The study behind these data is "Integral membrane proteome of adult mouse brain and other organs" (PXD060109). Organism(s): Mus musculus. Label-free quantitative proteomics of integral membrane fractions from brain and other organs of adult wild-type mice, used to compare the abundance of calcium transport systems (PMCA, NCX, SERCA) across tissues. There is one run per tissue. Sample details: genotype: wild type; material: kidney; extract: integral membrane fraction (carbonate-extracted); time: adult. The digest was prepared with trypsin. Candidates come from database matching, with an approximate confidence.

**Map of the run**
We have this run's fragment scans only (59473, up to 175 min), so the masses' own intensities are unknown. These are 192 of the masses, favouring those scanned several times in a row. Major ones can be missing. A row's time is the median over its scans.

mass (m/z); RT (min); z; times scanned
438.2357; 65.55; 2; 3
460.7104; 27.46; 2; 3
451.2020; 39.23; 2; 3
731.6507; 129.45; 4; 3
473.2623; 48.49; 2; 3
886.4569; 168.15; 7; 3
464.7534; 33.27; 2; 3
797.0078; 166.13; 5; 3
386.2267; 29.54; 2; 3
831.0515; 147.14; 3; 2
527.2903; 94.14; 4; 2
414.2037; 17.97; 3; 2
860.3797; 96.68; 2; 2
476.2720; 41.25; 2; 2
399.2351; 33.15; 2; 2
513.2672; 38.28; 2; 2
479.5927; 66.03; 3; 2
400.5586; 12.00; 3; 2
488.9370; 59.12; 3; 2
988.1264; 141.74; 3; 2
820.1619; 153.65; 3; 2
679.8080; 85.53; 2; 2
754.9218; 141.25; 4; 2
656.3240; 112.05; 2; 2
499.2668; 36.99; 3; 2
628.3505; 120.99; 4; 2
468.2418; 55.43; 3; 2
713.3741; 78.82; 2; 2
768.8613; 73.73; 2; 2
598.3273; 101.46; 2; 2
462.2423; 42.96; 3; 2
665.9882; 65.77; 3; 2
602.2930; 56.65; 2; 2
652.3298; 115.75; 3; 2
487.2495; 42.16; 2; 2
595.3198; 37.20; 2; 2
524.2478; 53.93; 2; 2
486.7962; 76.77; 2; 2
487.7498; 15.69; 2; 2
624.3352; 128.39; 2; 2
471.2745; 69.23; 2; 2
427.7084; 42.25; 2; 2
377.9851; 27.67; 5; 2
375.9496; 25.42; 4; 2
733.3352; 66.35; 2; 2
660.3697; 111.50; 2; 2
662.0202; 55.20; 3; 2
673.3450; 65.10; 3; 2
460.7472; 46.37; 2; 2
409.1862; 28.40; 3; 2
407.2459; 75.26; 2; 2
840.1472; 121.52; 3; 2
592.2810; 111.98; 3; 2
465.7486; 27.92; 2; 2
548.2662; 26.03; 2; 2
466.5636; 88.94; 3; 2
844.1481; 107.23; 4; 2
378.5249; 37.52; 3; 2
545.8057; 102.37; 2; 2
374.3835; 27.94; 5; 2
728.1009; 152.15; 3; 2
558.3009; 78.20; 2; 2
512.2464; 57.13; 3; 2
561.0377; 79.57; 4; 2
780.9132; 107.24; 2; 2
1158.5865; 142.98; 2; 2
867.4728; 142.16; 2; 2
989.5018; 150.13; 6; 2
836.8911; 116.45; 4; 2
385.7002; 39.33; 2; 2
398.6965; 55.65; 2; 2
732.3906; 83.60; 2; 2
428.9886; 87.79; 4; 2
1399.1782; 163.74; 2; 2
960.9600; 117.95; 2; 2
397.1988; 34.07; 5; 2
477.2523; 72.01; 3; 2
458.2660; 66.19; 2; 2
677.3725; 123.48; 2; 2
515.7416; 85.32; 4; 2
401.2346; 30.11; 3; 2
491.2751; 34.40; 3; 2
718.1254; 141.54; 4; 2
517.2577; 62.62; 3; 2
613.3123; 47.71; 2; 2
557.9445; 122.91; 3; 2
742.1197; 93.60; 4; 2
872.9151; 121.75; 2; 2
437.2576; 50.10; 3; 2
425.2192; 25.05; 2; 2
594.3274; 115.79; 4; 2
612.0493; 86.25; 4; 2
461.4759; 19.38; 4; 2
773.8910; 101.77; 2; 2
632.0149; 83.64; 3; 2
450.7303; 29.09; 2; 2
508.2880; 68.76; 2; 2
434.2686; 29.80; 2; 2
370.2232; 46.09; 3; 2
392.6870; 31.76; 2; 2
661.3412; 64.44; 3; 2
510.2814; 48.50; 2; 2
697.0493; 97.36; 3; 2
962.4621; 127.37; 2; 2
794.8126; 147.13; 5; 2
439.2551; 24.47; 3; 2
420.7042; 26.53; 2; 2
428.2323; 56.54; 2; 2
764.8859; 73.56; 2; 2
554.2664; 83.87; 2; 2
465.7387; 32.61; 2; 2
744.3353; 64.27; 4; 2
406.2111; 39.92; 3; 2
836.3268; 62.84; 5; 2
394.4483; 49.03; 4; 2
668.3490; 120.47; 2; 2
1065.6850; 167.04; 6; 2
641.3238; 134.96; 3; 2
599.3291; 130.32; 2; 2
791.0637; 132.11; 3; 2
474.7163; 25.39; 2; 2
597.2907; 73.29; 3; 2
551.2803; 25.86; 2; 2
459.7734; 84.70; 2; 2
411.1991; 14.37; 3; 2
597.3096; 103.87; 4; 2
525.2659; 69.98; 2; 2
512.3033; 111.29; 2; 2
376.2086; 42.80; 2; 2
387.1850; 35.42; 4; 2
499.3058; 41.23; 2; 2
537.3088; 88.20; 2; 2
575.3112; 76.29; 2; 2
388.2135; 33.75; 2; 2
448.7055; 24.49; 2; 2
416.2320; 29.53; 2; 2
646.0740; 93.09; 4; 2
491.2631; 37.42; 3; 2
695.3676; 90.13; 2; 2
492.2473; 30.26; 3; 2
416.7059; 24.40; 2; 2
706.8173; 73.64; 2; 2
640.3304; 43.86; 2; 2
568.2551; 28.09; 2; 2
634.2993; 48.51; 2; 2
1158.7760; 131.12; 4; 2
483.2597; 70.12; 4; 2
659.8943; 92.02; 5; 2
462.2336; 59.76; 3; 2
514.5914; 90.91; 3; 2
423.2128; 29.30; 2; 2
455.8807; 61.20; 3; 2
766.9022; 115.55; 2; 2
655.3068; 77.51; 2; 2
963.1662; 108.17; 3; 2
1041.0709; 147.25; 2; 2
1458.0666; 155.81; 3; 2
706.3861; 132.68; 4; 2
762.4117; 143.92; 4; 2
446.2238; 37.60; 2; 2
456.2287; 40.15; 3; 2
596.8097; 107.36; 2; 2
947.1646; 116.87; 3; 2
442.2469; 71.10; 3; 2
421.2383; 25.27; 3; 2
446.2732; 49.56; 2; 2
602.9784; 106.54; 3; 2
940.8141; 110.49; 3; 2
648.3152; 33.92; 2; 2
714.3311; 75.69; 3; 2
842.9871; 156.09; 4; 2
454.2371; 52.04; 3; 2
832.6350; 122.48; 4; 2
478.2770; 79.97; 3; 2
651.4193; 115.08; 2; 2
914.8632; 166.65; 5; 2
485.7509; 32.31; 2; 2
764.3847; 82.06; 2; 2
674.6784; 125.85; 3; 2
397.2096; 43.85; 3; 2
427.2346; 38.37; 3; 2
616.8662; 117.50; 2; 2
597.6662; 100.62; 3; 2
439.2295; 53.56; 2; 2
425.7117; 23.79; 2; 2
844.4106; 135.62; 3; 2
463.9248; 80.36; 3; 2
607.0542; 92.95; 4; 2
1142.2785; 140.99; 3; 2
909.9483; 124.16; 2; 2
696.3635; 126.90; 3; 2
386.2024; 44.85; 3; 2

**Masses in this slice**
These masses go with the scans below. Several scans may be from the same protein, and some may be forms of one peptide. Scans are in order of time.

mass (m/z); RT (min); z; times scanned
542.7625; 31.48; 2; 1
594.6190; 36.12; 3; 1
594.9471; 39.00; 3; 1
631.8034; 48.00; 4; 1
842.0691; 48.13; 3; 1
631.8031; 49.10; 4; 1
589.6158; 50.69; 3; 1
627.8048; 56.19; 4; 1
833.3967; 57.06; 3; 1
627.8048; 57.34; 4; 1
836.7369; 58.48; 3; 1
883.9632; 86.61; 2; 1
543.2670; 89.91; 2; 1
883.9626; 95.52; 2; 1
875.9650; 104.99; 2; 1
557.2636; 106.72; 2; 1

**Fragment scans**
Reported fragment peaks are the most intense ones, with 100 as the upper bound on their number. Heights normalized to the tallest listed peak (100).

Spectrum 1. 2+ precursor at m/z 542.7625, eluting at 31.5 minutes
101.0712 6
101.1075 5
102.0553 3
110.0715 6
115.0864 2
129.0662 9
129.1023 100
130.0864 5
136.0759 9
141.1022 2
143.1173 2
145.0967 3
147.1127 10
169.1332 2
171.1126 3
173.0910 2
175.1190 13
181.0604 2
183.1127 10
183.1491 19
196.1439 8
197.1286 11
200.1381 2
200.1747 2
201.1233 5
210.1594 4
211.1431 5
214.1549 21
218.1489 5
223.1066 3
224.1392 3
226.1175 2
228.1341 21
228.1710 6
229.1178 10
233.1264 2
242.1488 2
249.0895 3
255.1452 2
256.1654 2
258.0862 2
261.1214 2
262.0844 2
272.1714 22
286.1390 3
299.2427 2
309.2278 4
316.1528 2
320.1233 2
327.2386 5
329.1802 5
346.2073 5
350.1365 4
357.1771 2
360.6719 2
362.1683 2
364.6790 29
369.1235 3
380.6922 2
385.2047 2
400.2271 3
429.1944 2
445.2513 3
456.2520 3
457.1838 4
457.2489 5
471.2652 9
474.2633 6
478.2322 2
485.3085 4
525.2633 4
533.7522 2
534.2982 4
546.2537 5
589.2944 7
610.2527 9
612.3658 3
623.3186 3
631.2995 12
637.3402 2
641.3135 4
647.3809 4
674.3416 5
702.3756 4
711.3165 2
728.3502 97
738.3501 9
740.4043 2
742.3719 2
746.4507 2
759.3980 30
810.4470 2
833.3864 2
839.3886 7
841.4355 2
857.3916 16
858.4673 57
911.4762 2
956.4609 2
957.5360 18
Possible peptides: {"GAVEPC[Carbamidomethyl]AQPR": "99%"}
Protein: Na(+)/H(+) exchange regulatory cofactor NHE-RF3 (Pdzk1, Q9JIL4)
Peaks accounted for: a2 = 101.0712; E immonium = 102.0553; b2 = 129.0662; y1 = 175.1190; a3 = 200.1381; b3 = 228.1341; y2-NH3 = 255.1452; y2 = 272.1714; y5++ = 316.1528; a4 = 329.1802; b4 = 357.1771; y6++ = 364.6790; y3 = 400.2271; int PC[Carbamidomethyl]AQ = 457.1838; y4 = 471.2652; y5 = 631.2995; y6-NH3 = 711.3165; y6 = 728.3502; y7-H2O = 839.3886; y7 = 857.3916; y8 = 956.4609

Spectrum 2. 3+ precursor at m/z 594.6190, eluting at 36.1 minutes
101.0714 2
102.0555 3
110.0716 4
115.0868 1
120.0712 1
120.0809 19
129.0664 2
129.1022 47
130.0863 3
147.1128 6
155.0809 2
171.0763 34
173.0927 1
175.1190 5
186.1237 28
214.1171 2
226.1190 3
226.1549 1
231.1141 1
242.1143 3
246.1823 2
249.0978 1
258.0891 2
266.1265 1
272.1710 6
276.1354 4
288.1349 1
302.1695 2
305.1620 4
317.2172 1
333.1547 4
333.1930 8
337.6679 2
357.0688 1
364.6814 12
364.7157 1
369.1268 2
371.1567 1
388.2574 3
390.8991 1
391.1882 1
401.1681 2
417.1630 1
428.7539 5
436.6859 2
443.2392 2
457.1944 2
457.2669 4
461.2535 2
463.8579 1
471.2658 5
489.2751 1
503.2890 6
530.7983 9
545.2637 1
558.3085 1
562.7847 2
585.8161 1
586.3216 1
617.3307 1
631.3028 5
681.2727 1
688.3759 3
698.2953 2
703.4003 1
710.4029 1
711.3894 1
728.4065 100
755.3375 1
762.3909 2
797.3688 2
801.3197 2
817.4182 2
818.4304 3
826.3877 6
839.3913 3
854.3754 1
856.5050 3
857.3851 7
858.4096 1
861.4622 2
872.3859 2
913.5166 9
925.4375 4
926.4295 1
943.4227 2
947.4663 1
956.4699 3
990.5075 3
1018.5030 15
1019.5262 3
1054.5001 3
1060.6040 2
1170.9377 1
Compared with scan 1, the neutral mass is about 697.32 Da heavier. Recurring here: that scan's y1, y2, y4, y5, y6++, y7 and y8. Moved by the same mass: that scan's b2 to 826.3877 (b9 here), b4 to 1054.5001 (b11 here).
Possible peptides: {"KPGPGM[Oxidation]NGAVEPC[Carbamidomethyl]AQPR": "90%"}
Protein: Na(+)/H(+) exchange regulatory cofactor NHE-RF3 (Pdzk1, Q9JIL4)
Peaks accounted for: Q immonium = 101.0714; E immonium = 102.0555; y1 = 175.1190; b2 = 226.1549; y2 = 272.1710; y6++ = 364.6814; y4 = 471.2658; y5 = 631.3028; b8 = 755.3375; b9-CH4SO = 762.3909; b9 = 826.3877; y7-H2O = 839.3913; y7 = 857.3851; b10-CH4SO = 861.4622; y8 = 956.4699; b11 = 1054.5001
Probable second peptide in the scan: GAFGKPQGTVAR (2+), giving b2 = 129.0664; b3 = 276.1354; b4 = 333.1547; b5 = 461.2535; y7 = 728.4065; y8 = 856.5050; y9 = 913.5166

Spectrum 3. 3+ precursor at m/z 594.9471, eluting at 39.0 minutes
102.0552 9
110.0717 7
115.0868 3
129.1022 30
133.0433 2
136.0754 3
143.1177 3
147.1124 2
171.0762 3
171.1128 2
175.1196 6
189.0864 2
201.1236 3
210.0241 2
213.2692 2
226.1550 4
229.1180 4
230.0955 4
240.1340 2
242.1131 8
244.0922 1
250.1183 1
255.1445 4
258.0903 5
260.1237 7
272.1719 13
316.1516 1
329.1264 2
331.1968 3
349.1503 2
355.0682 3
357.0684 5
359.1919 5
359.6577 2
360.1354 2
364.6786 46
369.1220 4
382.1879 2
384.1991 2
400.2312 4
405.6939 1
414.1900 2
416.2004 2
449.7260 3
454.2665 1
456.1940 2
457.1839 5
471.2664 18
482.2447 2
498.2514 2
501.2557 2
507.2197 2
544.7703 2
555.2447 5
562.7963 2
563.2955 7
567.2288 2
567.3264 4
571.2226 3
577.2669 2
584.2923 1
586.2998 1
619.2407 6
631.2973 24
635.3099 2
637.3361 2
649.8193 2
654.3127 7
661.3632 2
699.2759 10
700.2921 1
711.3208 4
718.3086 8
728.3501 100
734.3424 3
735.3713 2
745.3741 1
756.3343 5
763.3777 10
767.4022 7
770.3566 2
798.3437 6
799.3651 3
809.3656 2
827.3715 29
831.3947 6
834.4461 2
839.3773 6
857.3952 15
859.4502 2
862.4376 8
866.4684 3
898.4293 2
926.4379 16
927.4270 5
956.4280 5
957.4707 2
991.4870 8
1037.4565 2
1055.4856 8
Compared with scan 2, the neutral mass is about 0.98 Da heavier. Shared peaks include that scan's b2, y1, y2, y4, y5, y6++ and y7. Moved by the same mass: scan 2's b8 to 756.3343, b9 to 827.3715, b11 to 1055.4856.
Possible peptides: {"KPGP[Oxidation]GMN[Deamidated]GAVEPC[Carbamidomethyl]AQPR": "65%", "KPGPGM[Oxidation]N[Deamidated]GAVEPC[Carbamidomethyl]AQPR": "20%", "KP[Oxidation]GPGMN[Deamidated]GAVEPC[Carbamidomethyl]AQPR": "15%"}
Protein: Na(+)/H(+) exchange regulatory cofactor NHE-RF3 (Pdzk1, Q9JIL4)
Peaks accounted for under the best match: E immonium = 102.0552; C(cam) immonium = 133.0433; int AV-CO = 143.1177; int GP[Oxidation] = 171.0762; int AV = 171.1128; y1 = 175.1196; int VE-CO = 201.1236; b2 = 226.1550; int VE = 229.1180; int PC[Carbamidomethyl]-CO = 230.0955; int N[Deamidated]GA = 244.0922; y2-NH3 = 255.1445; int PC[Carbamidomethyl] = 258.0903; y2 = 272.1719; y5++ = 316.1516; int PC[Carbamidomethyl]A = 329.1264; int C[Carbamidomethyl]AQ = 360.1354; y6++ = 364.6786; y3 = 400.2312; b9++ = 414.1900; int PGP[Oxidation]GM = 456.1940; int PC[Carbamidomethyl]AQ = 457.1839; y4 = 471.2664; b6 = 584.2923; y5 = 631.2973; y6-NH3 = 711.3208; y6 = 728.3501; b8 = 756.3343; b9-H2O = 809.3656; b9 = 827.3715; y7-H2O = 839.3773; y7 = 857.3952; b10 = 926.4379; b11 = 1055.4856

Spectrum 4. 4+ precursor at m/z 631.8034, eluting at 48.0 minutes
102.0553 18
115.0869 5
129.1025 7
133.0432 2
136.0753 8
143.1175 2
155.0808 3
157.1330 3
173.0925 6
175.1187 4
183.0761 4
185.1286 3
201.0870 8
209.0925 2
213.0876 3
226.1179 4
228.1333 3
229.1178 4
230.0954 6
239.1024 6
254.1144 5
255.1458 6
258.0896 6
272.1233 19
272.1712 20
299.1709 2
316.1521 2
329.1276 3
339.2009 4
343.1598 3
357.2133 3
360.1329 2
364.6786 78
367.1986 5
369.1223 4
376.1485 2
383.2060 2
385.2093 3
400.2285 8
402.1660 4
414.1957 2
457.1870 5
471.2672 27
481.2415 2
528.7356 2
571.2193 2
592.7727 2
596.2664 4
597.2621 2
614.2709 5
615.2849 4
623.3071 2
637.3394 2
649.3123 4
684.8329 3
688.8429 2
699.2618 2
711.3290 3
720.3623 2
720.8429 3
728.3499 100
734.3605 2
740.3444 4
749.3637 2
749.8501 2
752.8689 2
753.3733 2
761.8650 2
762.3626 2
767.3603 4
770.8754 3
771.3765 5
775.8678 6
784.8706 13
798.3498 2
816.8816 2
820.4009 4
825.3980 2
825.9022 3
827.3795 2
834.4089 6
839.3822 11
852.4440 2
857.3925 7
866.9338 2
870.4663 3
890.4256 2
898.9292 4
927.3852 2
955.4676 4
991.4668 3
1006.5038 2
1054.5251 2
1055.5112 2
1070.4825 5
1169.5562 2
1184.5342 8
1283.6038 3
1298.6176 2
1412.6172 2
Possible peptides: {"EAALNDKKP[Oxidation]GPGMN[Deamidated]GAVEPC[Carbamidomethyl]AQPR": "40%", "EAALNDKKPGP[Oxidation]GMN[Deamidated]GAVEPC[Carbamidomethyl]AQPR": "40%", "EAALNDKKPGPGM[Oxidation]N[Deamidated]GAVEPC[Carbamidomethyl]AQPR": "15%"}
Protein: Na(+)/H(+) exchange regulatory cofactor NHE-RF3 (Pdzk1, Q9JIL4)
Peaks accounted for under the best match: a1 = 102.0553; C(cam) immonium = 133.0432; int GP = 155.0808; int AL-CO = 157.1330; a2 = 173.0925; y1 = 175.1187; b2-H2O = 183.0761; int AL = 185.1286; b2 = 201.0870; int QP = 226.1179; int LN = 228.1333; int VE = 229.1178; int PC[Carbamidomethyl]-CO = 230.0954; b3-H2O = 254.1144; y2-NH3 = 255.1458; int PC[Carbamidomethyl] = 258.0896; b3 = 272.1233; y2 = 272.1712; int ALN = 299.1709; y5++ = 316.1521; int PC[Carbamidomethyl]A = 329.1276; int LND = 343.1598; a4 = 357.2133; int C[Carbamidomethyl]AQ = 360.1329; y6++ = 364.6786; b4-H2O = 367.1986; y3-NH3 = 383.2060; b4 = 385.2093; y3 = 400.2285; int ALND = 414.1957; int PC[Carbamidomethyl]AQ = 457.1870; y4 = 471.2672; b5-H2O = 481.2415; int P[Oxidation]GPGMN[Deamidated] = 571.2193; b6-H2O = 596.2664; b6 = 614.2709; y6-NH3 = 711.3290; b14++ = 720.8429; y6 = 728.3499; b15-H2O++ = 740.3444; b16-H2O++ = 775.8678; b16++ = 784.8706; b17-H2O++ = 825.3980; b17-H2O++ iso1 = 825.9022; b17++ = 834.4089; y7-H2O = 839.3822; y7 = 857.3925; b8 = 870.4663; b18++ = 898.9292

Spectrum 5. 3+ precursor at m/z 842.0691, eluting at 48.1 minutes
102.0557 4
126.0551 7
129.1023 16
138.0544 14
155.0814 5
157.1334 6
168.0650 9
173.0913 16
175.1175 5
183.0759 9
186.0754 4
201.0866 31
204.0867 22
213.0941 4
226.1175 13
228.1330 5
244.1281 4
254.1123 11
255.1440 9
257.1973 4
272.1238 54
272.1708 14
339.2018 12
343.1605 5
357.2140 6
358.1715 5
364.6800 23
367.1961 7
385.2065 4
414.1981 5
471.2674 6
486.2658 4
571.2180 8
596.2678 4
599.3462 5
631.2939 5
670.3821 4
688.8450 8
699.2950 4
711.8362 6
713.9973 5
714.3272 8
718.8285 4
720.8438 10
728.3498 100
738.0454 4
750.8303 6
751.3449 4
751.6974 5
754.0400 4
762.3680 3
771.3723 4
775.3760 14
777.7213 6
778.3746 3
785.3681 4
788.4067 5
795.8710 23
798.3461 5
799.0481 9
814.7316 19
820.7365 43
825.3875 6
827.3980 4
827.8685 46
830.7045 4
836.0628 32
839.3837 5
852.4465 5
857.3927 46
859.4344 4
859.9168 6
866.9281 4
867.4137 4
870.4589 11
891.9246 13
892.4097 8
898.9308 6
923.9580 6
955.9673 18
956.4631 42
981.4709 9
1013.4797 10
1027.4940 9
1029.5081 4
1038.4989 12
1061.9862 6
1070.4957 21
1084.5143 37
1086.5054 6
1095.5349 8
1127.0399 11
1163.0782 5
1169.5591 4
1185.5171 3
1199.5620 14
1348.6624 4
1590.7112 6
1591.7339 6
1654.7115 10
Compared with scan 2, the neutral mass is about 742.35 Da heavier. The peaks in common include that scan's y1, y2, y4, y5, y6++, y7 and y8.
Possible peptides: {"EAALNDKKPGP[Oxidation]GMN[Deamidated]GAVEPC[Carbamidomethyl]AQPR": "70%", "EAALNDKKPGPGM[Oxidation]N[Deamidated]GAVEPC[Carbamidomethyl]AQPR": "20%", "EAALNDKKP[Oxidation]GPGMN[Deamidated]GAVEPC[Carbamidomethyl]AQPR": "5%"}
Protein: Na(+)/H(+) exchange regulatory cofactor NHE-RF3 (Pdzk1, Q9JIL4)
Peaks accounted for under the best match: a1 = 102.0557; int PG = 155.0814; a2 = 173.0913; y1 = 175.1175; b2-H2O = 183.0759; b2 = 201.0866; int QP = 226.1175; int LN = 228.1330; a3 = 244.1281; b3-H2O = 254.1123; y2-NH3 = 255.1440; int KK = 257.1973; b3 = 272.1238; y2 = 272.1708; int LND = 343.1605; a4 = 357.2140; int NDK = 358.1715; y6++ = 364.6800; b4-H2O = 367.1961; b4 = 385.2065; int ALND = 414.1981; y4 = 471.2674; int NDKK = 486.2658; int PGP[Oxidation]GMN[Deamidated] = 571.2180; b6-H2O = 596.2678; y5 = 631.2939; b14-H2O++ = 711.8362; b14++ = 720.8438; y6 = 728.3498; y14++ = 750.8303; y21+++ = 751.6974; y22+++ = 775.3760; y23+++ = 799.0481; b17-H2O++ = 825.3875; y16++ = 827.8685; parent-H2O+++ = 836.0628; y7-H2O = 839.3837; b8-H2O = 852.4465; y7 = 857.3927; b8 = 870.4589; y17++ = 891.9246; b18++ = 898.9308; y18++ = 955.9673; y8 = 956.4631; y19++ = 1013.4797; y9 = 1027.4940; y20-NH3++ = 1061.9862; y20++ = 1070.4957; y10 = 1084.5143; y21++ = 1127.0399; y11 = 1199.5620; y16 = 1654.7115

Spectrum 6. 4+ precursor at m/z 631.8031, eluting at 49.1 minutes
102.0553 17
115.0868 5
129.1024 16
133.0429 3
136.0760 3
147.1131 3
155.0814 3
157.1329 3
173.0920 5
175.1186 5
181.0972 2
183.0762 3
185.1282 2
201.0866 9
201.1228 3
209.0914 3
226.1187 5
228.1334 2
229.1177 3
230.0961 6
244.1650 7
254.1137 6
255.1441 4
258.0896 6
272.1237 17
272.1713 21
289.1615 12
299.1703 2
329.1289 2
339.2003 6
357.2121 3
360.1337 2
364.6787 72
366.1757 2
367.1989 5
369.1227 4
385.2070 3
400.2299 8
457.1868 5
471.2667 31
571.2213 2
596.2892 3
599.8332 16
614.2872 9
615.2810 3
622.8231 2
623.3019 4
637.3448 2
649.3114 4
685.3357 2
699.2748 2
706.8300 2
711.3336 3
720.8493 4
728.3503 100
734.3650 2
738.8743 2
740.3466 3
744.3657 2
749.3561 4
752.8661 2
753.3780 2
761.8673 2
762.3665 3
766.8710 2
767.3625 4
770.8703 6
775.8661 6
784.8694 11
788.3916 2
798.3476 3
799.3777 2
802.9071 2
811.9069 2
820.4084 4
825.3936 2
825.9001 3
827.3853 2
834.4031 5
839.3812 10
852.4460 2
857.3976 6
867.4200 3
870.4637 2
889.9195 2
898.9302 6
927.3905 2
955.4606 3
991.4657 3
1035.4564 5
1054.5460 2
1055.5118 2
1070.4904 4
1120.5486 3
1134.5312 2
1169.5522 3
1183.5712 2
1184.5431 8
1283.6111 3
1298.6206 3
Possible peptides: {"EAALNDKKP[Oxidation]GPGMN[Deamidated]GAVEPC[Carbamidomethyl]AQPR": "40%", "EAALNDKKPGP[Oxidation]GMN[Deamidated]GAVEPC[Carbamidomethyl]AQPR": "40%", "EAALNDKKPGPGM[Oxidation]N[Deamidated]GAVEPC[Carbamidomethyl]AQPR": "15%"}
Protein: Na(+)/H(+) exchange regulatory cofactor NHE-RF3 (Pdzk1, Q9JIL4)
Peaks accounted for under the best match: a1 = 102.0553; C(cam) immonium = 133.0429; int GP = 155.0814; int AL-CO = 157.1329; a2 = 173.0920; y1 = 175.1186; b2-H2O = 183.0762; int AL = 185.1282; b2 = 201.0866; int VE-CO = 201.1228; int QP = 226.1187; int LN = 228.1334; int VE = 229.1177; int PC[Carbamidomethyl]-CO = 230.0961; b3-H2O = 254.1137; y2-NH3 = 255.1441; int PC[Carbamidomethyl] = 258.0896; b3 = 272.1237; y2 = 272.1713; int ALN = 299.1703; int PC[Carbamidomethyl]A = 329.1289; a4 = 357.2121; int C[Carbamidomethyl]AQ = 360.1337; y6++ = 364.6787; b4-H2O = 367.1989; b4 = 385.2070; y3 = 400.2299; int PC[Carbamidomethyl]AQ = 457.1868; y4 = 471.2667; int P[Oxidation]GPGMN[Deamidated] = 571.2213; b14++ = 720.8493; y6 = 728.3503; b15-H2O++ = 740.3466; b15++ = 749.3561; b16-H2O++ = 775.8661; b16++ = 784.8694; b17-H2O++ = 825.3936; b17-NH3++ = 825.9001; b17++ = 834.4031; y7-H2O = 839.3812; b8-H2O = 852.4460; y7 = 857.3976; b8 = 870.4637; b18-H2O++ = 889.9195; b18++ = 898.9302; y20++ = 1070.4904; b11-NH3 = 1120.5486

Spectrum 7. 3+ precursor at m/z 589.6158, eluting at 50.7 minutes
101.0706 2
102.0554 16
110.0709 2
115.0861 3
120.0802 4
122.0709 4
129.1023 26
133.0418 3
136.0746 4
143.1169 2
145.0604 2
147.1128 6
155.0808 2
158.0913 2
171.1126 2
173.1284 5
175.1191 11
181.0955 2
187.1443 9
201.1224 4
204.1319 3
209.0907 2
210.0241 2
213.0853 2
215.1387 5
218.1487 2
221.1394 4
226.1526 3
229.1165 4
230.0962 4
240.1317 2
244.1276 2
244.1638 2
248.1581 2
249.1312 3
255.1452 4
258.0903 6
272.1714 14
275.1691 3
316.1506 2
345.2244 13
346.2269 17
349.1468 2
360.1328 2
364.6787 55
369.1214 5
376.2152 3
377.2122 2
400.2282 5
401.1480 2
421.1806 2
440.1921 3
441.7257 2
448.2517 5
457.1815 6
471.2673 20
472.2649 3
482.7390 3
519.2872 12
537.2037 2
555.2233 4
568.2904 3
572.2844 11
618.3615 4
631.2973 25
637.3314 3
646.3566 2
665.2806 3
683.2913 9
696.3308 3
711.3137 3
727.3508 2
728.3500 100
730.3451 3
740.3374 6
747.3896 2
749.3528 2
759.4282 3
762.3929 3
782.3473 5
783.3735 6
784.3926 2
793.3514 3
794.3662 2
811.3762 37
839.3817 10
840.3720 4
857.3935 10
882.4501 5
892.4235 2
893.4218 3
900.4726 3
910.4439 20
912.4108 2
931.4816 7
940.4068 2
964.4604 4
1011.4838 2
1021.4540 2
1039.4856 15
Against scan 2, the neutral mass is about 15.01 Da lighter. The peaks in common include that scan's b2, y1, y2, y4, y5, y6++ and y7. Moved by the same mass: that scan's b8 to 740.3374, b9 to 811.3762, b11 to 1039.4856.
Possible peptides: {"KPGPGMN[Deamidated]GAVEPC[Carbamidomethyl]AQPR": "98%"}
Protein: Na(+)/H(+) exchange regulatory cofactor NHE-RF3 (Pdzk1, Q9JIL4)
Peaks accounted for: Q immonium = 101.0706; E immonium = 102.0554; C(cam) immonium = 133.0418; int AV-CO = 143.1169; int PG = 155.0808; y1-NH3 = 158.0913; int AV = 171.1126; y1 = 175.1191; int VE-CO = 201.1224; b2 = 226.1526; int VE = 229.1165; int PC[Carbamidomethyl]-CO = 230.0962; y2-NH3 = 255.1452; int PC[Carbamidomethyl] = 258.0903; y2 = 272.1714; y5++ = 316.1506; int C[Carbamidomethyl]AQ = 360.1328; y6++ = 364.6787; y3 = 400.2282; int PGMN[Deamidated] = 401.1480; int PGPGM = 440.1921; y4 = 471.2673; int PGPGMN[Deamidated] = 555.2233; b6 = 568.2904; y5 = 631.2973; y6 = 728.3500; b8 = 740.3374; b9 = 811.3762; y7-H2O = 839.3817; y7-NH3 = 840.3720; y7 = 857.3935; a10 = 882.4501; b10-NH3 = 893.4218; b10 = 910.4439; b11 = 1039.4856

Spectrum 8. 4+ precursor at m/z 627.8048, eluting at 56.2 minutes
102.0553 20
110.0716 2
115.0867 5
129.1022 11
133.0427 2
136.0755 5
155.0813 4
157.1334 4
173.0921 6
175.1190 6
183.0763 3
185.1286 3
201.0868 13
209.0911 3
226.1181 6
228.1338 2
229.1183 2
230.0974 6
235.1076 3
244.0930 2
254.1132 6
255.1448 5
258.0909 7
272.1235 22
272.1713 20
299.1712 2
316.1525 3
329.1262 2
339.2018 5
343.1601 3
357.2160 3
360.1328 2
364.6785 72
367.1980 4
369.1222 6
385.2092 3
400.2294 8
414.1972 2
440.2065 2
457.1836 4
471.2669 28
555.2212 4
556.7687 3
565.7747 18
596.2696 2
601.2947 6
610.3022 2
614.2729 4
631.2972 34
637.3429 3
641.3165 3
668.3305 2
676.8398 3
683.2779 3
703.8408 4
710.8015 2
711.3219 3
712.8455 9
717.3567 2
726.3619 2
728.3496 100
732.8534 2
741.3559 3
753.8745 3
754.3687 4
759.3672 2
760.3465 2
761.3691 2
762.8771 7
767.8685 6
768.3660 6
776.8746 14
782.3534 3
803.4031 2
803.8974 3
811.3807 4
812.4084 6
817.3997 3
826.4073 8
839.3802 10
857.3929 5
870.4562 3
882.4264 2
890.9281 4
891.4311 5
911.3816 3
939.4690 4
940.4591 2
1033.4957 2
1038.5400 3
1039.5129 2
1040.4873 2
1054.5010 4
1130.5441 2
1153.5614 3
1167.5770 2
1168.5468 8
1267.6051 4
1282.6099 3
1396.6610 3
Compared with scan 7, this peptide measures about 741.36 Da heavier. The peaks in common include scan 7's y2, y3, y4, y5, y5++, y6, y6++ and y7.
Possible peptides: {"EAALNDKKPGPGMN[Deamidated]GAVEPC[Carbamidomethyl]AQPR": "85%", "another sequence or form": "15%"}
Protein: Na(+)/H(+) exchange regulatory cofactor NHE-RF3 (Pdzk1, Q9JIL4)
Peaks accounted for: a1 = 102.0553; C(cam) immonium = 133.0427; int PG = 155.0813; int AL-CO = 157.1334; a2 = 173.0921; y1 = 175.1190; b2-H2O = 183.0763; int AL = 185.1286; b2 = 201.0868; int QP = 226.1181; int LN = 228.1338; int VE = 229.1183; int PC[Carbamidomethyl]-CO = 230.0974; int N[Deamidated]GA = 244.0930; b3-H2O = 254.1132; y2-NH3 = 255.1448; int PC[Carbamidomethyl] = 258.0909; b3 = 272.1235; y2 = 272.1713; int ALN = 299.1712; y5++ = 316.1525; int PC[Carbamidomethyl]A = 329.1262; int LND = 343.1601; int C[Carbamidomethyl]AQ = 360.1328; y6++ = 364.6785; b4-H2O = 367.1980; b4 = 385.2092; y3 = 400.2294; int ALND = 414.1972; int PC[Carbamidomethyl]AQ = 457.1836; y4 = 471.2669; int PGPGMN[Deamidated] = 555.2212; b6-H2O = 596.2696; b6 = 614.2729; y5 = 631.2972; b14-H2O++ = 703.8408; y6-NH3 = 711.3219; b14++ = 712.8455; y6 = 728.3496; b15++ = 741.3559; b16-H2O++ = 767.8685; b16-NH3++ = 768.3660; b16++ = 776.8746; b17-H2O++ = 817.3997; b17++ = 826.4073; y7-H2O = 839.3802; y7 = 857.3929; b18++ = 890.9281; b18++ iso1 = 891.4311

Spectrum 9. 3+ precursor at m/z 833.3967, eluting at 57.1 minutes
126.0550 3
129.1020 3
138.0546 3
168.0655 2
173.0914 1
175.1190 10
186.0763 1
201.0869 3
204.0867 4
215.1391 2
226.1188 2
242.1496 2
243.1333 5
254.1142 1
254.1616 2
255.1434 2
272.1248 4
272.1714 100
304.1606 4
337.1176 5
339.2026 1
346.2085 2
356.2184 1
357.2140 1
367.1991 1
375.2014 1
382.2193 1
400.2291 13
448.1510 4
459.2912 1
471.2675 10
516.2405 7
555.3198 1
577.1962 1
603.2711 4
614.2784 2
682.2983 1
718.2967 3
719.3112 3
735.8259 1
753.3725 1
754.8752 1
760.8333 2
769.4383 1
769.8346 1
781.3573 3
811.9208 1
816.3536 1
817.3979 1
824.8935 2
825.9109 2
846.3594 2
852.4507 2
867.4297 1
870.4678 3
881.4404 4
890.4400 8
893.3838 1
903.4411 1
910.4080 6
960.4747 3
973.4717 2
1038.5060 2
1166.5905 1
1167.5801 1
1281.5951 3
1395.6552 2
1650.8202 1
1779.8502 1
Possible peptides: {"EAALNDKKPGPGMNGAVEPC[Trioxidation]AQPR": "40%", "another sequence or form": "60%"}
Protein: Na(+)/H(+) exchange regulatory cofactor NHE-RF3 (Pdzk1, Q9JIL4), if the peptide is right
Peaks accounted for: a2 = 173.0914; y1 = 175.1190; b2 = 201.0869; int QP = 226.1188; b3-H2O = 254.1142; y2-H2O = 254.1616; y2-NH3 = 255.1434; b3 = 272.1248; y2 = 272.1714; b4-H2O = 367.1991; y3-H2O = 382.2193; y3 = 400.2291; int PC[Trioxidation]AQ = 448.1510; y4 = 471.2675; b6 = 614.2784; y6 = 719.3112; b17-NH3++ = 817.3979; b17++ = 825.9109; b8-H2O = 852.4507; b8 = 870.4678; b18-H2O++ = 881.4404; b18++ = 890.4400; b17 = 1650.8202; b18 = 1779.8502

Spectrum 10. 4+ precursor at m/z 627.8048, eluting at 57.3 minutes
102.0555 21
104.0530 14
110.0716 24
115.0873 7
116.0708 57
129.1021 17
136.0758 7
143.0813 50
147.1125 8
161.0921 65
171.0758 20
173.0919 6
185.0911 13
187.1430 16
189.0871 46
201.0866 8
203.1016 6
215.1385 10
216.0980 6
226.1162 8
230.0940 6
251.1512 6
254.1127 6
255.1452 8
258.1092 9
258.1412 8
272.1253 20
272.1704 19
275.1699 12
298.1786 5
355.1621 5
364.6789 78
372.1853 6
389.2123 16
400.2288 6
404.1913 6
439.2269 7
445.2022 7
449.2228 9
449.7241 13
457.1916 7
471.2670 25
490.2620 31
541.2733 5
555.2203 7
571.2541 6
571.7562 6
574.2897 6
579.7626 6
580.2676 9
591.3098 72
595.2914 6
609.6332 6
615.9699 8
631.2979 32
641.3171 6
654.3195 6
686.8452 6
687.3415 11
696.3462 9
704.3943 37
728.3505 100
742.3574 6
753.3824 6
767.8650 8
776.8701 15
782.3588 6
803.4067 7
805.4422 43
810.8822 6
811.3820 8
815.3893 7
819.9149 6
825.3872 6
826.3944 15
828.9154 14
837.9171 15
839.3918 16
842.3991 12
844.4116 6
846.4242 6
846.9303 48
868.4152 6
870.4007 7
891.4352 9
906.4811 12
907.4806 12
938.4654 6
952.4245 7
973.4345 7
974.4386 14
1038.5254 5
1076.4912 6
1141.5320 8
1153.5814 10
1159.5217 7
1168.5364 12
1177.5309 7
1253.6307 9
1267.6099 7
Same precursor as scan 8. The peaks in common include that scan's b3, b16++, y2, y3, y4, y5, y6 and y6++.
Possible peptides: {"EAALNDKKPGPGMN[Deamidated]GAVEPC[Carbamidomethyl]AQPR": "70%", "EAALN[Deamidated]DKKPGPGMNGAVEPC[Carbamidomethyl]AQPR": "15%", "another sequence or form": "15%"}
Protein: Na(+)/H(+) exchange regulatory cofactor NHE-RF3 (Pdzk1, Q9JIL4)
Peaks accounted for under the best match: a1 = 102.0555; M immonium = 104.0530; a2 = 173.0919; b2 = 201.0866; b3-H2O = 254.1127; y2-NH3 = 255.1452; b3 = 272.1253; y2 = 272.1704; y6++ = 364.6789; y3 = 400.2288; y4 = 471.2670; int PGPGMN[Deamidated] = 555.2203; y5 = 631.2979; y6 = 728.3505; b16-H2O++ = 767.8650; b16++ = 776.8701; y7-H2O = 839.3918

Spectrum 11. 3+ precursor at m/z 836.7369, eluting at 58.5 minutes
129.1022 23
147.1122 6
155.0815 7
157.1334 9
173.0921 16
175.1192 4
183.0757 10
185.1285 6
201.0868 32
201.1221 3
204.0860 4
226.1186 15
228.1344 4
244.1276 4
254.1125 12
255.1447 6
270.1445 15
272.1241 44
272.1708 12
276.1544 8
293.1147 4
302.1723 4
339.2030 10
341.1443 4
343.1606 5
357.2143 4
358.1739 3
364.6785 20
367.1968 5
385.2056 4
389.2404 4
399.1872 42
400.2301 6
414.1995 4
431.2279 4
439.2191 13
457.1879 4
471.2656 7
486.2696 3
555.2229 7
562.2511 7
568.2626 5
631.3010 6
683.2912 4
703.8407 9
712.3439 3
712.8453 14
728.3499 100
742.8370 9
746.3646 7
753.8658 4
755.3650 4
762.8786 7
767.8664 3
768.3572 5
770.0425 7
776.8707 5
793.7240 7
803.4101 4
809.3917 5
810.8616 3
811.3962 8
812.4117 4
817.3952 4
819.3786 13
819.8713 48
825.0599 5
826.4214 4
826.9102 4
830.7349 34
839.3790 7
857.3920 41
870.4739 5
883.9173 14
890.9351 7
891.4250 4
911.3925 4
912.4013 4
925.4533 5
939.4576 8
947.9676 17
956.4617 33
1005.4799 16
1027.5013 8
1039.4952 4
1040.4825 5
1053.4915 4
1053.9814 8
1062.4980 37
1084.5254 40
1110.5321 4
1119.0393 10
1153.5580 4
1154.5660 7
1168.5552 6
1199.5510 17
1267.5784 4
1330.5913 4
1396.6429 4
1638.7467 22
Same neutral mass as scan 8, at another charge, but 2 min later. Shared peaks include that scan's y1, y2, y3, y4, y5, y6, y6++ and y7.
Possible peptides: {"EAALNDKKPGPGMN[Deamidated]GAVEPC[Carbamidomethyl]AQPR": "99%"}
Protein: Na(+)/H(+) exchange regulatory cofactor NHE-RF3 (Pdzk1, Q9JIL4)
Peaks accounted for: int PG = 155.0815; int AL-CO = 157.1334; a2 = 173.0921; y1 = 175.1192; b2-H2O = 183.0757; int AL = 185.1285; b2 = 201.0868; int QP = 226.1186; int LN = 228.1344; a3 = 244.1276; b3-H2O = 254.1125; y2-NH3 = 255.1447; b3 = 272.1241; y2 = 272.1708; int LND = 343.1606; a4 = 357.2143; int NDK = 358.1739; y6++ = 364.6785; b4-H2O = 367.1968; b4 = 385.2056; y3 = 400.2301; int ALND = 414.1995; int PC[Carbamidomethyl]AQ = 457.1879; y4 = 471.2656; int NDKK = 486.2696; int PGPGMN[Deamidated] = 555.2229; y5 = 631.3010; b14-H2O++ = 703.8407; b14++ = 712.8453; y6 = 728.3499; y14++ = 742.8370; y21+++ = 746.3646; b16-H2O++ = 767.8664; b16-NH3++ = 768.3572; y22+++ = 770.0425; b16++ = 776.8707; y23+++ = 793.7240; y16-H2O++ = 810.8616; b17-H2O++ = 817.3952; y16++ = 819.8713; b17++ = 826.4214; parent-H2O+++ = 830.7349; y7-H2O = 839.3790; y7 = 857.3920; b8 = 870.4739; y17++ = 883.9173; b18++ = 890.9351; b19++ = 939.4576; y18++ = 947.9676; y8 = 956.4617; y19++ = 1005.4799; y9 = 1027.5013; y20-H2O++ = 1053.4915; y20-NH3++ = 1053.9814; y20++ = 1062.4980; y10 = 1084.5254; y21-NH3++ = 1110.5321; y22++ = 1154.5660; y11 = 1199.5510; y12 = 1330.5913; y16 = 1638.7467

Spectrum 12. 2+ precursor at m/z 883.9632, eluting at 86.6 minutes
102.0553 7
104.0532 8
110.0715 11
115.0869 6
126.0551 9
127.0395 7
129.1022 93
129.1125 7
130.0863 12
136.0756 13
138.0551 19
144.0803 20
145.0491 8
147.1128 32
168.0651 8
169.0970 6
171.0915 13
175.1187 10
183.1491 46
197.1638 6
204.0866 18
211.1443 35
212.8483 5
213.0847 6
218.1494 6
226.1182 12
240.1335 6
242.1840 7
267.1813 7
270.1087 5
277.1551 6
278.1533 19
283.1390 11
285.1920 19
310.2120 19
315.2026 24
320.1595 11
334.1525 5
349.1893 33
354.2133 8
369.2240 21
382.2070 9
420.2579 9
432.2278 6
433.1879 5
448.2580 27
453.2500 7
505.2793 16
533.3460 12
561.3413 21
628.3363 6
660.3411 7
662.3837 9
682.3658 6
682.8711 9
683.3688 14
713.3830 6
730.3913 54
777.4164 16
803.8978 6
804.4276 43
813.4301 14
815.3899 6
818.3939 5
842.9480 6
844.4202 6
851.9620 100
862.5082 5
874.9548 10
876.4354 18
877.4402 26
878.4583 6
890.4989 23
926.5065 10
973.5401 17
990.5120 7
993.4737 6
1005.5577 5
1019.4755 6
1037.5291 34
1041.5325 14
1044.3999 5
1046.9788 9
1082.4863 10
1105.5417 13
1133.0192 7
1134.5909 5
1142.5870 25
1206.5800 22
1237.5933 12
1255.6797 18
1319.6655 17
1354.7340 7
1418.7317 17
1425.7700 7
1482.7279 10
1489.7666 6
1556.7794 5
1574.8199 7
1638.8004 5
Possible peptides: {"KGVYLTDIM[Oxidation]PQGVAMK": "99%"}
Protein: Na(+)/H(+) exchange regulatory cofactor NHE-RF3 (Pdzk1, Q9JIL4)
Peaks accounted for: M immonium = 104.0532; y1-H2O = 129.1022; y1-NH3 = 130.0863; Y immonium = 136.0756; y1 = 147.1128; b2-NH3 = 169.0970; b3-H2O = 267.1813; y2 = 278.1533; int PQG = 283.1390; b3 = 285.1920; int GVY = 320.1595; y3 = 349.1893; int PQGV = 382.2070; a4 = 420.2579; b4 = 448.2580; y5 = 505.2793; a5 = 533.3460; b5 = 561.3413; b12++ = 660.3411; b6 = 662.3837; y7 = 730.3913; b7 = 777.4164; y8-CH4SO = 813.4301; parent-CH4SO++ = 851.9620; a8 = 862.5082; parent-H2O++ = 874.9548; y8 = 877.4402; b8 = 890.4989; y9-CH4SO = 926.5065; b9-CH4SO = 973.5401; y9 = 990.5120; b9 = 1037.5291; y10-CH4SO = 1041.5325; y10 = 1105.5417; b10 = 1134.5909; y11-CH4SO = 1142.5870; y11 = 1206.5800; b12 = 1319.6655; b13-CH4SO = 1354.7340; b13 = 1418.7317; b14-CH4SO = 1425.7700; y13 = 1482.7279; b14 = 1489.7666; y15-CH4SO = 1574.8199; y15 = 1638.8004

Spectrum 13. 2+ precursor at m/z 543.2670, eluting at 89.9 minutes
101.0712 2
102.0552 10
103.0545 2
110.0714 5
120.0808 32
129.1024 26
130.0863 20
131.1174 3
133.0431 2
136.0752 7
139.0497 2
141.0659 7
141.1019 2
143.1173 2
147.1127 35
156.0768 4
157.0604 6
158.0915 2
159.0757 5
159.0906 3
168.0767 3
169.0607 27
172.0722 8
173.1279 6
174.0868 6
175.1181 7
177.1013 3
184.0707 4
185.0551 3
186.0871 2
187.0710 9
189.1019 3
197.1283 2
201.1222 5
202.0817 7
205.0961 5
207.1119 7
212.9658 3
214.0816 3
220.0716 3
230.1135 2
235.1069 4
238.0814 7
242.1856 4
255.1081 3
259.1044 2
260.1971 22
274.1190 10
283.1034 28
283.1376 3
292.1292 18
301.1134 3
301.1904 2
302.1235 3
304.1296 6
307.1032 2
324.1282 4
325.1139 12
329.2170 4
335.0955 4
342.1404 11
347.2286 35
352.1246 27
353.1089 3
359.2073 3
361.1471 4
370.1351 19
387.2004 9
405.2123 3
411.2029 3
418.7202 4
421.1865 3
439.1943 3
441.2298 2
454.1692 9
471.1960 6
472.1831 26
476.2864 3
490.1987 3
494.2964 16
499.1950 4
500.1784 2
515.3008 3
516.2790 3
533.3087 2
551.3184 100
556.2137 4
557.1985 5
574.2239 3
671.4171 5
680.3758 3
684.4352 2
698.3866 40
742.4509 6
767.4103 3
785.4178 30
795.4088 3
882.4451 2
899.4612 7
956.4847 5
Possible peptides: {"EGNSFGFSLK": "99%"}
Protein: Na(+)/H(+) exchange regulatory cofactor NHE-RF3 (Pdzk1, Q9JIL4)
Peaks accounted for: a1 = 102.0552; F immonium = 120.0808; y1-H2O = 129.1024; y1-NH3 = 130.0863; y1 = 147.1127; a2 = 159.0757; b2-H2O = 169.0607; int GN = 172.0722; int SL-CO = 173.1279; int NS-CO = 174.0868; int FG-CO = 177.1013; int NS-H2O = 184.0707; b2 = 187.0710; int SL = 201.1222; int NS = 202.0817; int FG = 205.0961; int SF-CO = 207.1119; int SF = 235.1069; y2-H2O = 242.1856; int GNS = 259.1044; y2 = 260.1971; int SFG-H2O = 274.1190; b3-H2O = 283.1034; int SFG = 292.1292; b3 = 301.1134; y3-H2O = 329.2170; y3 = 347.2286; b4-H2O = 370.1351; int GFSL = 405.2123; int SFGF = 439.1943; y8-H2O++ = 441.2298; y4-H2O = 476.2864; y4 = 494.2964; y5-H2O = 533.3087; y5 = 551.3184; b6-H2O = 574.2239; y6-H2O = 680.3758; y6 = 698.3866; y7-H2O = 767.4103; y7 = 785.4178; y8 = 899.4612; y9 = 956.4847

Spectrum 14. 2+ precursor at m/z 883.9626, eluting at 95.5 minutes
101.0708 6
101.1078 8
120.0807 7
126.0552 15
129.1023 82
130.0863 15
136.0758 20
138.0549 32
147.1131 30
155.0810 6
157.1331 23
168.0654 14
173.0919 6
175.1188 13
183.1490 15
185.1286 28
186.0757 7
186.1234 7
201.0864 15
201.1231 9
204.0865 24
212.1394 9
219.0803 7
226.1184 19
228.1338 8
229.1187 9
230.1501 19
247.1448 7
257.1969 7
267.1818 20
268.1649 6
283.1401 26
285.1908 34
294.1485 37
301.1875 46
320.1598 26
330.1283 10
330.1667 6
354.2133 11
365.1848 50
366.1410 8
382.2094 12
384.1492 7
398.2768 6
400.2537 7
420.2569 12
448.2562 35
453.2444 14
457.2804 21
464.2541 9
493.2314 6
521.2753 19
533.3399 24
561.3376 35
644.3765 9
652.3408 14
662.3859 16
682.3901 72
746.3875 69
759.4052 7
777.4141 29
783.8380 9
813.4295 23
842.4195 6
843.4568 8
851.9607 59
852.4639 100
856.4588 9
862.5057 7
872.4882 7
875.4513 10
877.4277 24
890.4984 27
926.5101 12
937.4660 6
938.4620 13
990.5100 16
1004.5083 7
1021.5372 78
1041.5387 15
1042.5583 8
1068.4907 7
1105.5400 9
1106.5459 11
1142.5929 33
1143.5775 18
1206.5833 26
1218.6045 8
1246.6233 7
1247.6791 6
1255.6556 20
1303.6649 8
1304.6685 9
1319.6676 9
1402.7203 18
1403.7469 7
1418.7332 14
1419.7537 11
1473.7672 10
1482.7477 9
The same precursor as scan 12, but 9 min later. A modification may sit on another residue here, which would move the fragments between the two sites. The peaks in common include scan 12's b6, b7, b8, y1, y8, y9, y10 and y11.
Possible peptides: {"KGVYLTDIMPQGVAM[Oxidation]K": "99%"}
Protein: Na(+)/H(+) exchange regulatory cofactor NHE-RF3 (Pdzk1, Q9JIL4)
Peaks accounted for: Q immonium = 101.0708; a1 = 101.1078; y1-H2O = 129.1023; y1-NH3 = 130.0863; Y immonium = 136.0758; y1 = 147.1131; b2 = 186.1234; int GVA = 228.1338; y2-CH4SO = 230.1501; a3 = 257.1969; b3-H2O = 267.1818; b3-NH3 = 268.1649; int PQG = 283.1401; b3 = 285.1908; y2 = 294.1485; y3-CH4SO = 301.1875; int GVY = 320.1598; int LTD = 330.1667; y3 = 365.1848; int PQGV = 382.2094; y4-CH4SO = 400.2537; a4 = 420.2569; b4 = 448.2562; int PQGVA = 453.2444; y5-CH4SO = 457.2804; y4 = 464.2541; int YLTD = 493.2314; y5 = 521.2753; b5 = 561.3376; b6-H2O = 644.3765; b12++ = 652.3408; b6 = 662.3859; y7-CH4SO = 682.3901; y7 = 746.3875; b7-H2O = 759.4052; b7 = 777.4141; y8-CH4SO = 813.4295; parent-CH4SO++ = 851.9607; parent-CH4SO++ iso1 = 852.4639; a8 = 862.5057; b8-H2O = 872.4882; parent-NH3++ = 875.4513; y8 = 877.4277; b8 = 890.4984; y9-CH4SO = 926.5101; y9 = 990.5100; b9-NH3 = 1004.5083; b9 = 1021.5372; y10-CH4SO = 1041.5387; y10 = 1105.5400; y10 iso1 = 1106.5459; y11-CH4SO = 1142.5929; y11 = 1206.5833; b12 = 1303.6649; b12 iso1 = 1304.6685; y12 = 1319.6676; y13-CH4SO = 1418.7332; b14 = 1473.7672

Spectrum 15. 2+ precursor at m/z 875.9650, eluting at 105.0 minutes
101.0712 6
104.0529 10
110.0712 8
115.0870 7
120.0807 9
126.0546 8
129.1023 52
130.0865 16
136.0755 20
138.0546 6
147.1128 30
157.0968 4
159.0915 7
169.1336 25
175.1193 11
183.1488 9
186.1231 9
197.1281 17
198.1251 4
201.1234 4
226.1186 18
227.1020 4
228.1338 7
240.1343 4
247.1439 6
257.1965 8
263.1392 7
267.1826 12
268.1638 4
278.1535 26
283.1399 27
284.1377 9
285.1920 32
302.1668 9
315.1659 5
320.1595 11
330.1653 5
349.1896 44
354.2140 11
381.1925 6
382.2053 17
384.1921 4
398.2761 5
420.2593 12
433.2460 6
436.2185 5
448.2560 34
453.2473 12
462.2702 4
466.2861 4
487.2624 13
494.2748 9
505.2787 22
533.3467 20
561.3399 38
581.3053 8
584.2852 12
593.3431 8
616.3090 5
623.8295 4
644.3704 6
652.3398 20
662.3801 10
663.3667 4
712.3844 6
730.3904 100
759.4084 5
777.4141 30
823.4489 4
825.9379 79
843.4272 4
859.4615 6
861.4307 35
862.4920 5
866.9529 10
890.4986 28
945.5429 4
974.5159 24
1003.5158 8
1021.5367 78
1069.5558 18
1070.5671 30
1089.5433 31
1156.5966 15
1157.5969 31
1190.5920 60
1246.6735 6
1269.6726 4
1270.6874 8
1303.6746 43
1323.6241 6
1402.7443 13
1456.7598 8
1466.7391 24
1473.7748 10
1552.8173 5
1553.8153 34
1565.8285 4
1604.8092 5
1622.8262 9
Against scan 14, this peptide measures about 16.00 Da lighter. The peaks in common include that scan's b6, b7, b8, b9, b12, b12++, b14 and y1. Shifted by that mass: scan 14's y2 to 278.1535, y3 to 349.1896, y5 to 505.2787, y7 to 730.3904, y8 to 861.4307.
Possible peptides: {"KGVYLTDIMPQGVAMK": "99%"}
Protein: Na(+)/H(+) exchange regulatory cofactor NHE-RF3 (Pdzk1, Q9JIL4)
Peaks accounted for: Q immonium = 101.0712; M immonium = 104.0529; y1-H2O = 129.1023; y1-NH3 = 130.0865; Y immonium = 136.0755; y1 = 147.1128; int GV = 157.0968; b2 = 186.1231; int PQ-CO = 198.1251; int PQ = 226.1186; int GVA = 228.1338; a3 = 257.1965; int VY = 263.1392; b3-H2O = 267.1826; b3-NH3 = 268.1638; y2 = 278.1535; int PQG = 283.1399; b3 = 285.1920; int GVY = 320.1595; int LTD = 330.1653; y3 = 349.1896; int PQGV = 382.2053; a4 = 420.2593; int GVYL = 433.2460; b4 = 448.2560; int PQGVA = 453.2473; y5 = 505.2787; a5 = 533.3467; b5 = 561.3399; int PQGVAM = 584.2852; y6-NH3 = 616.3090; b11++ = 623.8295; b6-H2O = 644.3704; b12++ = 652.3398; b6 = 662.3801; y7 = 730.3904; b7-H2O = 759.4084; b7 = 777.4141; y8 = 861.4307; parent-H2O++ = 866.9529; b8 = 890.4986; y9 = 974.5159; b9 = 1021.5367; y10 = 1089.5433; y11 = 1190.5920; b12 = 1303.6746; b13 = 1402.7443; b14-NH3 = 1456.7598; y13 = 1466.7391; b14 = 1473.7748; b15 = 1604.8092; y15 = 1622.8262

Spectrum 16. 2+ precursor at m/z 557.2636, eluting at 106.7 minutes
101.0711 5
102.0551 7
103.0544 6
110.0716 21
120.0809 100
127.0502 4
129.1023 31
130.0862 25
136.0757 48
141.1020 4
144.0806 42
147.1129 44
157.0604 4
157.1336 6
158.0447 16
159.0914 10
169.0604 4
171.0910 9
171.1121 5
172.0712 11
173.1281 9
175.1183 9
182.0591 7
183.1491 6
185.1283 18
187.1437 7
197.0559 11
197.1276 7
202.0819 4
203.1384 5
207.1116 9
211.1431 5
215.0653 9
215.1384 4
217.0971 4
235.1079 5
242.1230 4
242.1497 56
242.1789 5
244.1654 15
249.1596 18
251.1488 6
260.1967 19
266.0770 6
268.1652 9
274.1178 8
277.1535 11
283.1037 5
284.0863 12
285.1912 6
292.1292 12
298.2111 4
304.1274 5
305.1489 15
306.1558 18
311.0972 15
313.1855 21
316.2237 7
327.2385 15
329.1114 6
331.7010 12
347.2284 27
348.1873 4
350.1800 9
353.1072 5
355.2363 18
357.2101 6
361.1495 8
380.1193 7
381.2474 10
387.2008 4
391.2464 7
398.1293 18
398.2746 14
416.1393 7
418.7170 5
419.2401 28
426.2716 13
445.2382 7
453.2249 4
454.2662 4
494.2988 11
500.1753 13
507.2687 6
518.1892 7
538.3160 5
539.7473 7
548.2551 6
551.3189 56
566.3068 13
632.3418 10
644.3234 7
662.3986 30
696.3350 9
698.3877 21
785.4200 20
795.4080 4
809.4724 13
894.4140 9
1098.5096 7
Against scan 13, this peptide measures about 27.99 Da heavier. The peaks in common include that scan's y1, y2, y3, y4, y5, y6 and y7. Moved by the same mass: scan 13's b2 to 215.0653, b3 to 329.1114.
Possible peptides: {"[Formyl]-EGNSFGFSLK": "85%", "another sequence or form": "15%"}
Protein: Na(+)/H(+) exchange regulatory cofactor NHE-RF3 (Pdzk1, Q9JIL4)
Peaks accounted for: E immonium = 102.0551; F immonium = 120.0809; y1-H2O = 129.1023; y1-NH3 = 130.0862; y1 = 147.1129; b1 = 158.0447; b2-H2O = 197.0559; b2 = 215.0653; y2 = 260.1967; int SFG-H2O = 274.1178; int SFG = 292.1292; b3-H2O = 311.0972; b3 = 329.1114; y3 = 347.2284; b4-H2O = 398.1293; b4 = 416.1393; y4 = 494.2988; parent-H2O++ = 548.2551; y5 = 551.3189; y6 = 698.3877; y7 = 785.4200

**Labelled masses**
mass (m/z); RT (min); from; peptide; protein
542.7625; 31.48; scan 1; GAVEPC[Carbamidomethyl]AQPR; Pdzk1
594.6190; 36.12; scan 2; KPGPGM[Oxidation]NGAVEPC[Carbamidomethyl]AQPR; Pdzk1
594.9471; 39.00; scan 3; KPGP[Oxidation]GMN[Deamidated]GAVEPC[Carbamidomethyl]AQPR (site uncertain); Pdzk1
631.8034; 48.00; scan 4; EAALNDKKP[Oxidation]GPGMN[Deamidated]GAVEPC[Carbamidomethyl]AQPR (site uncertain); Pdzk1
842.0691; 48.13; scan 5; EAALNDKKPGP[Oxidation]GMN[Deamidated]GAVEPC[Carbamidomethyl]AQPR (site uncertain); Pdzk1
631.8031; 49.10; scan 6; EAALNDKKP[Oxidation]GPGMN[Deamidated]GAVEPC[Carbamidomethyl]AQPR (site uncertain); Pdzk1
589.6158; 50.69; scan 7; KPGPGMN[Deamidated]GAVEPC[Carbamidomethyl]AQPR; Pdzk1
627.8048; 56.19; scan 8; EAALNDKKPGPGMN[Deamidated]GAVEPC[Carbamidomethyl]AQPR; Pdzk1
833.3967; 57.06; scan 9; EAALNDKKPGPGMNGAVEPC[Trioxidation]AQPR (only a guess); Pdzk1, if the peptide is right
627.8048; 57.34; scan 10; EAALNDKKPGPGMN[Deamidated]GAVEPC[Carbamidomethyl]AQPR (site uncertain); Pdzk1
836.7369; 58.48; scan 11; EAALNDKKPGPGMN[Deamidated]GAVEPC[Carbamidomethyl]AQPR; Pdzk1
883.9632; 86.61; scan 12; KGVYLTDIM[Oxidation]PQGVAMK; Pdzk1
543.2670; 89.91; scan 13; EGNSFGFSLK; Pdzk1
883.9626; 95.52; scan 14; KGVYLTDIMPQGVAM[Oxidation]K; Pdzk1
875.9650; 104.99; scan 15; KGVYLTDIMPQGVAMK; Pdzk1
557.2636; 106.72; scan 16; [Formyl]-EGNSFGFSLK; Pdzk1

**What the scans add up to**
- Scans 1, 2, 3, 4, 5, 6, 7, 8, 10, 11, 12, 13, 14, 15 and 16: 5 peptides of Na(+)/H(+) exchange regulatory cofactor NHE-RF3 (Pdzk1, Q9JIL4). These scans cover residues 111-134, 141-150 and 156-171 of its 519 residues. Scan 9 may belong here too.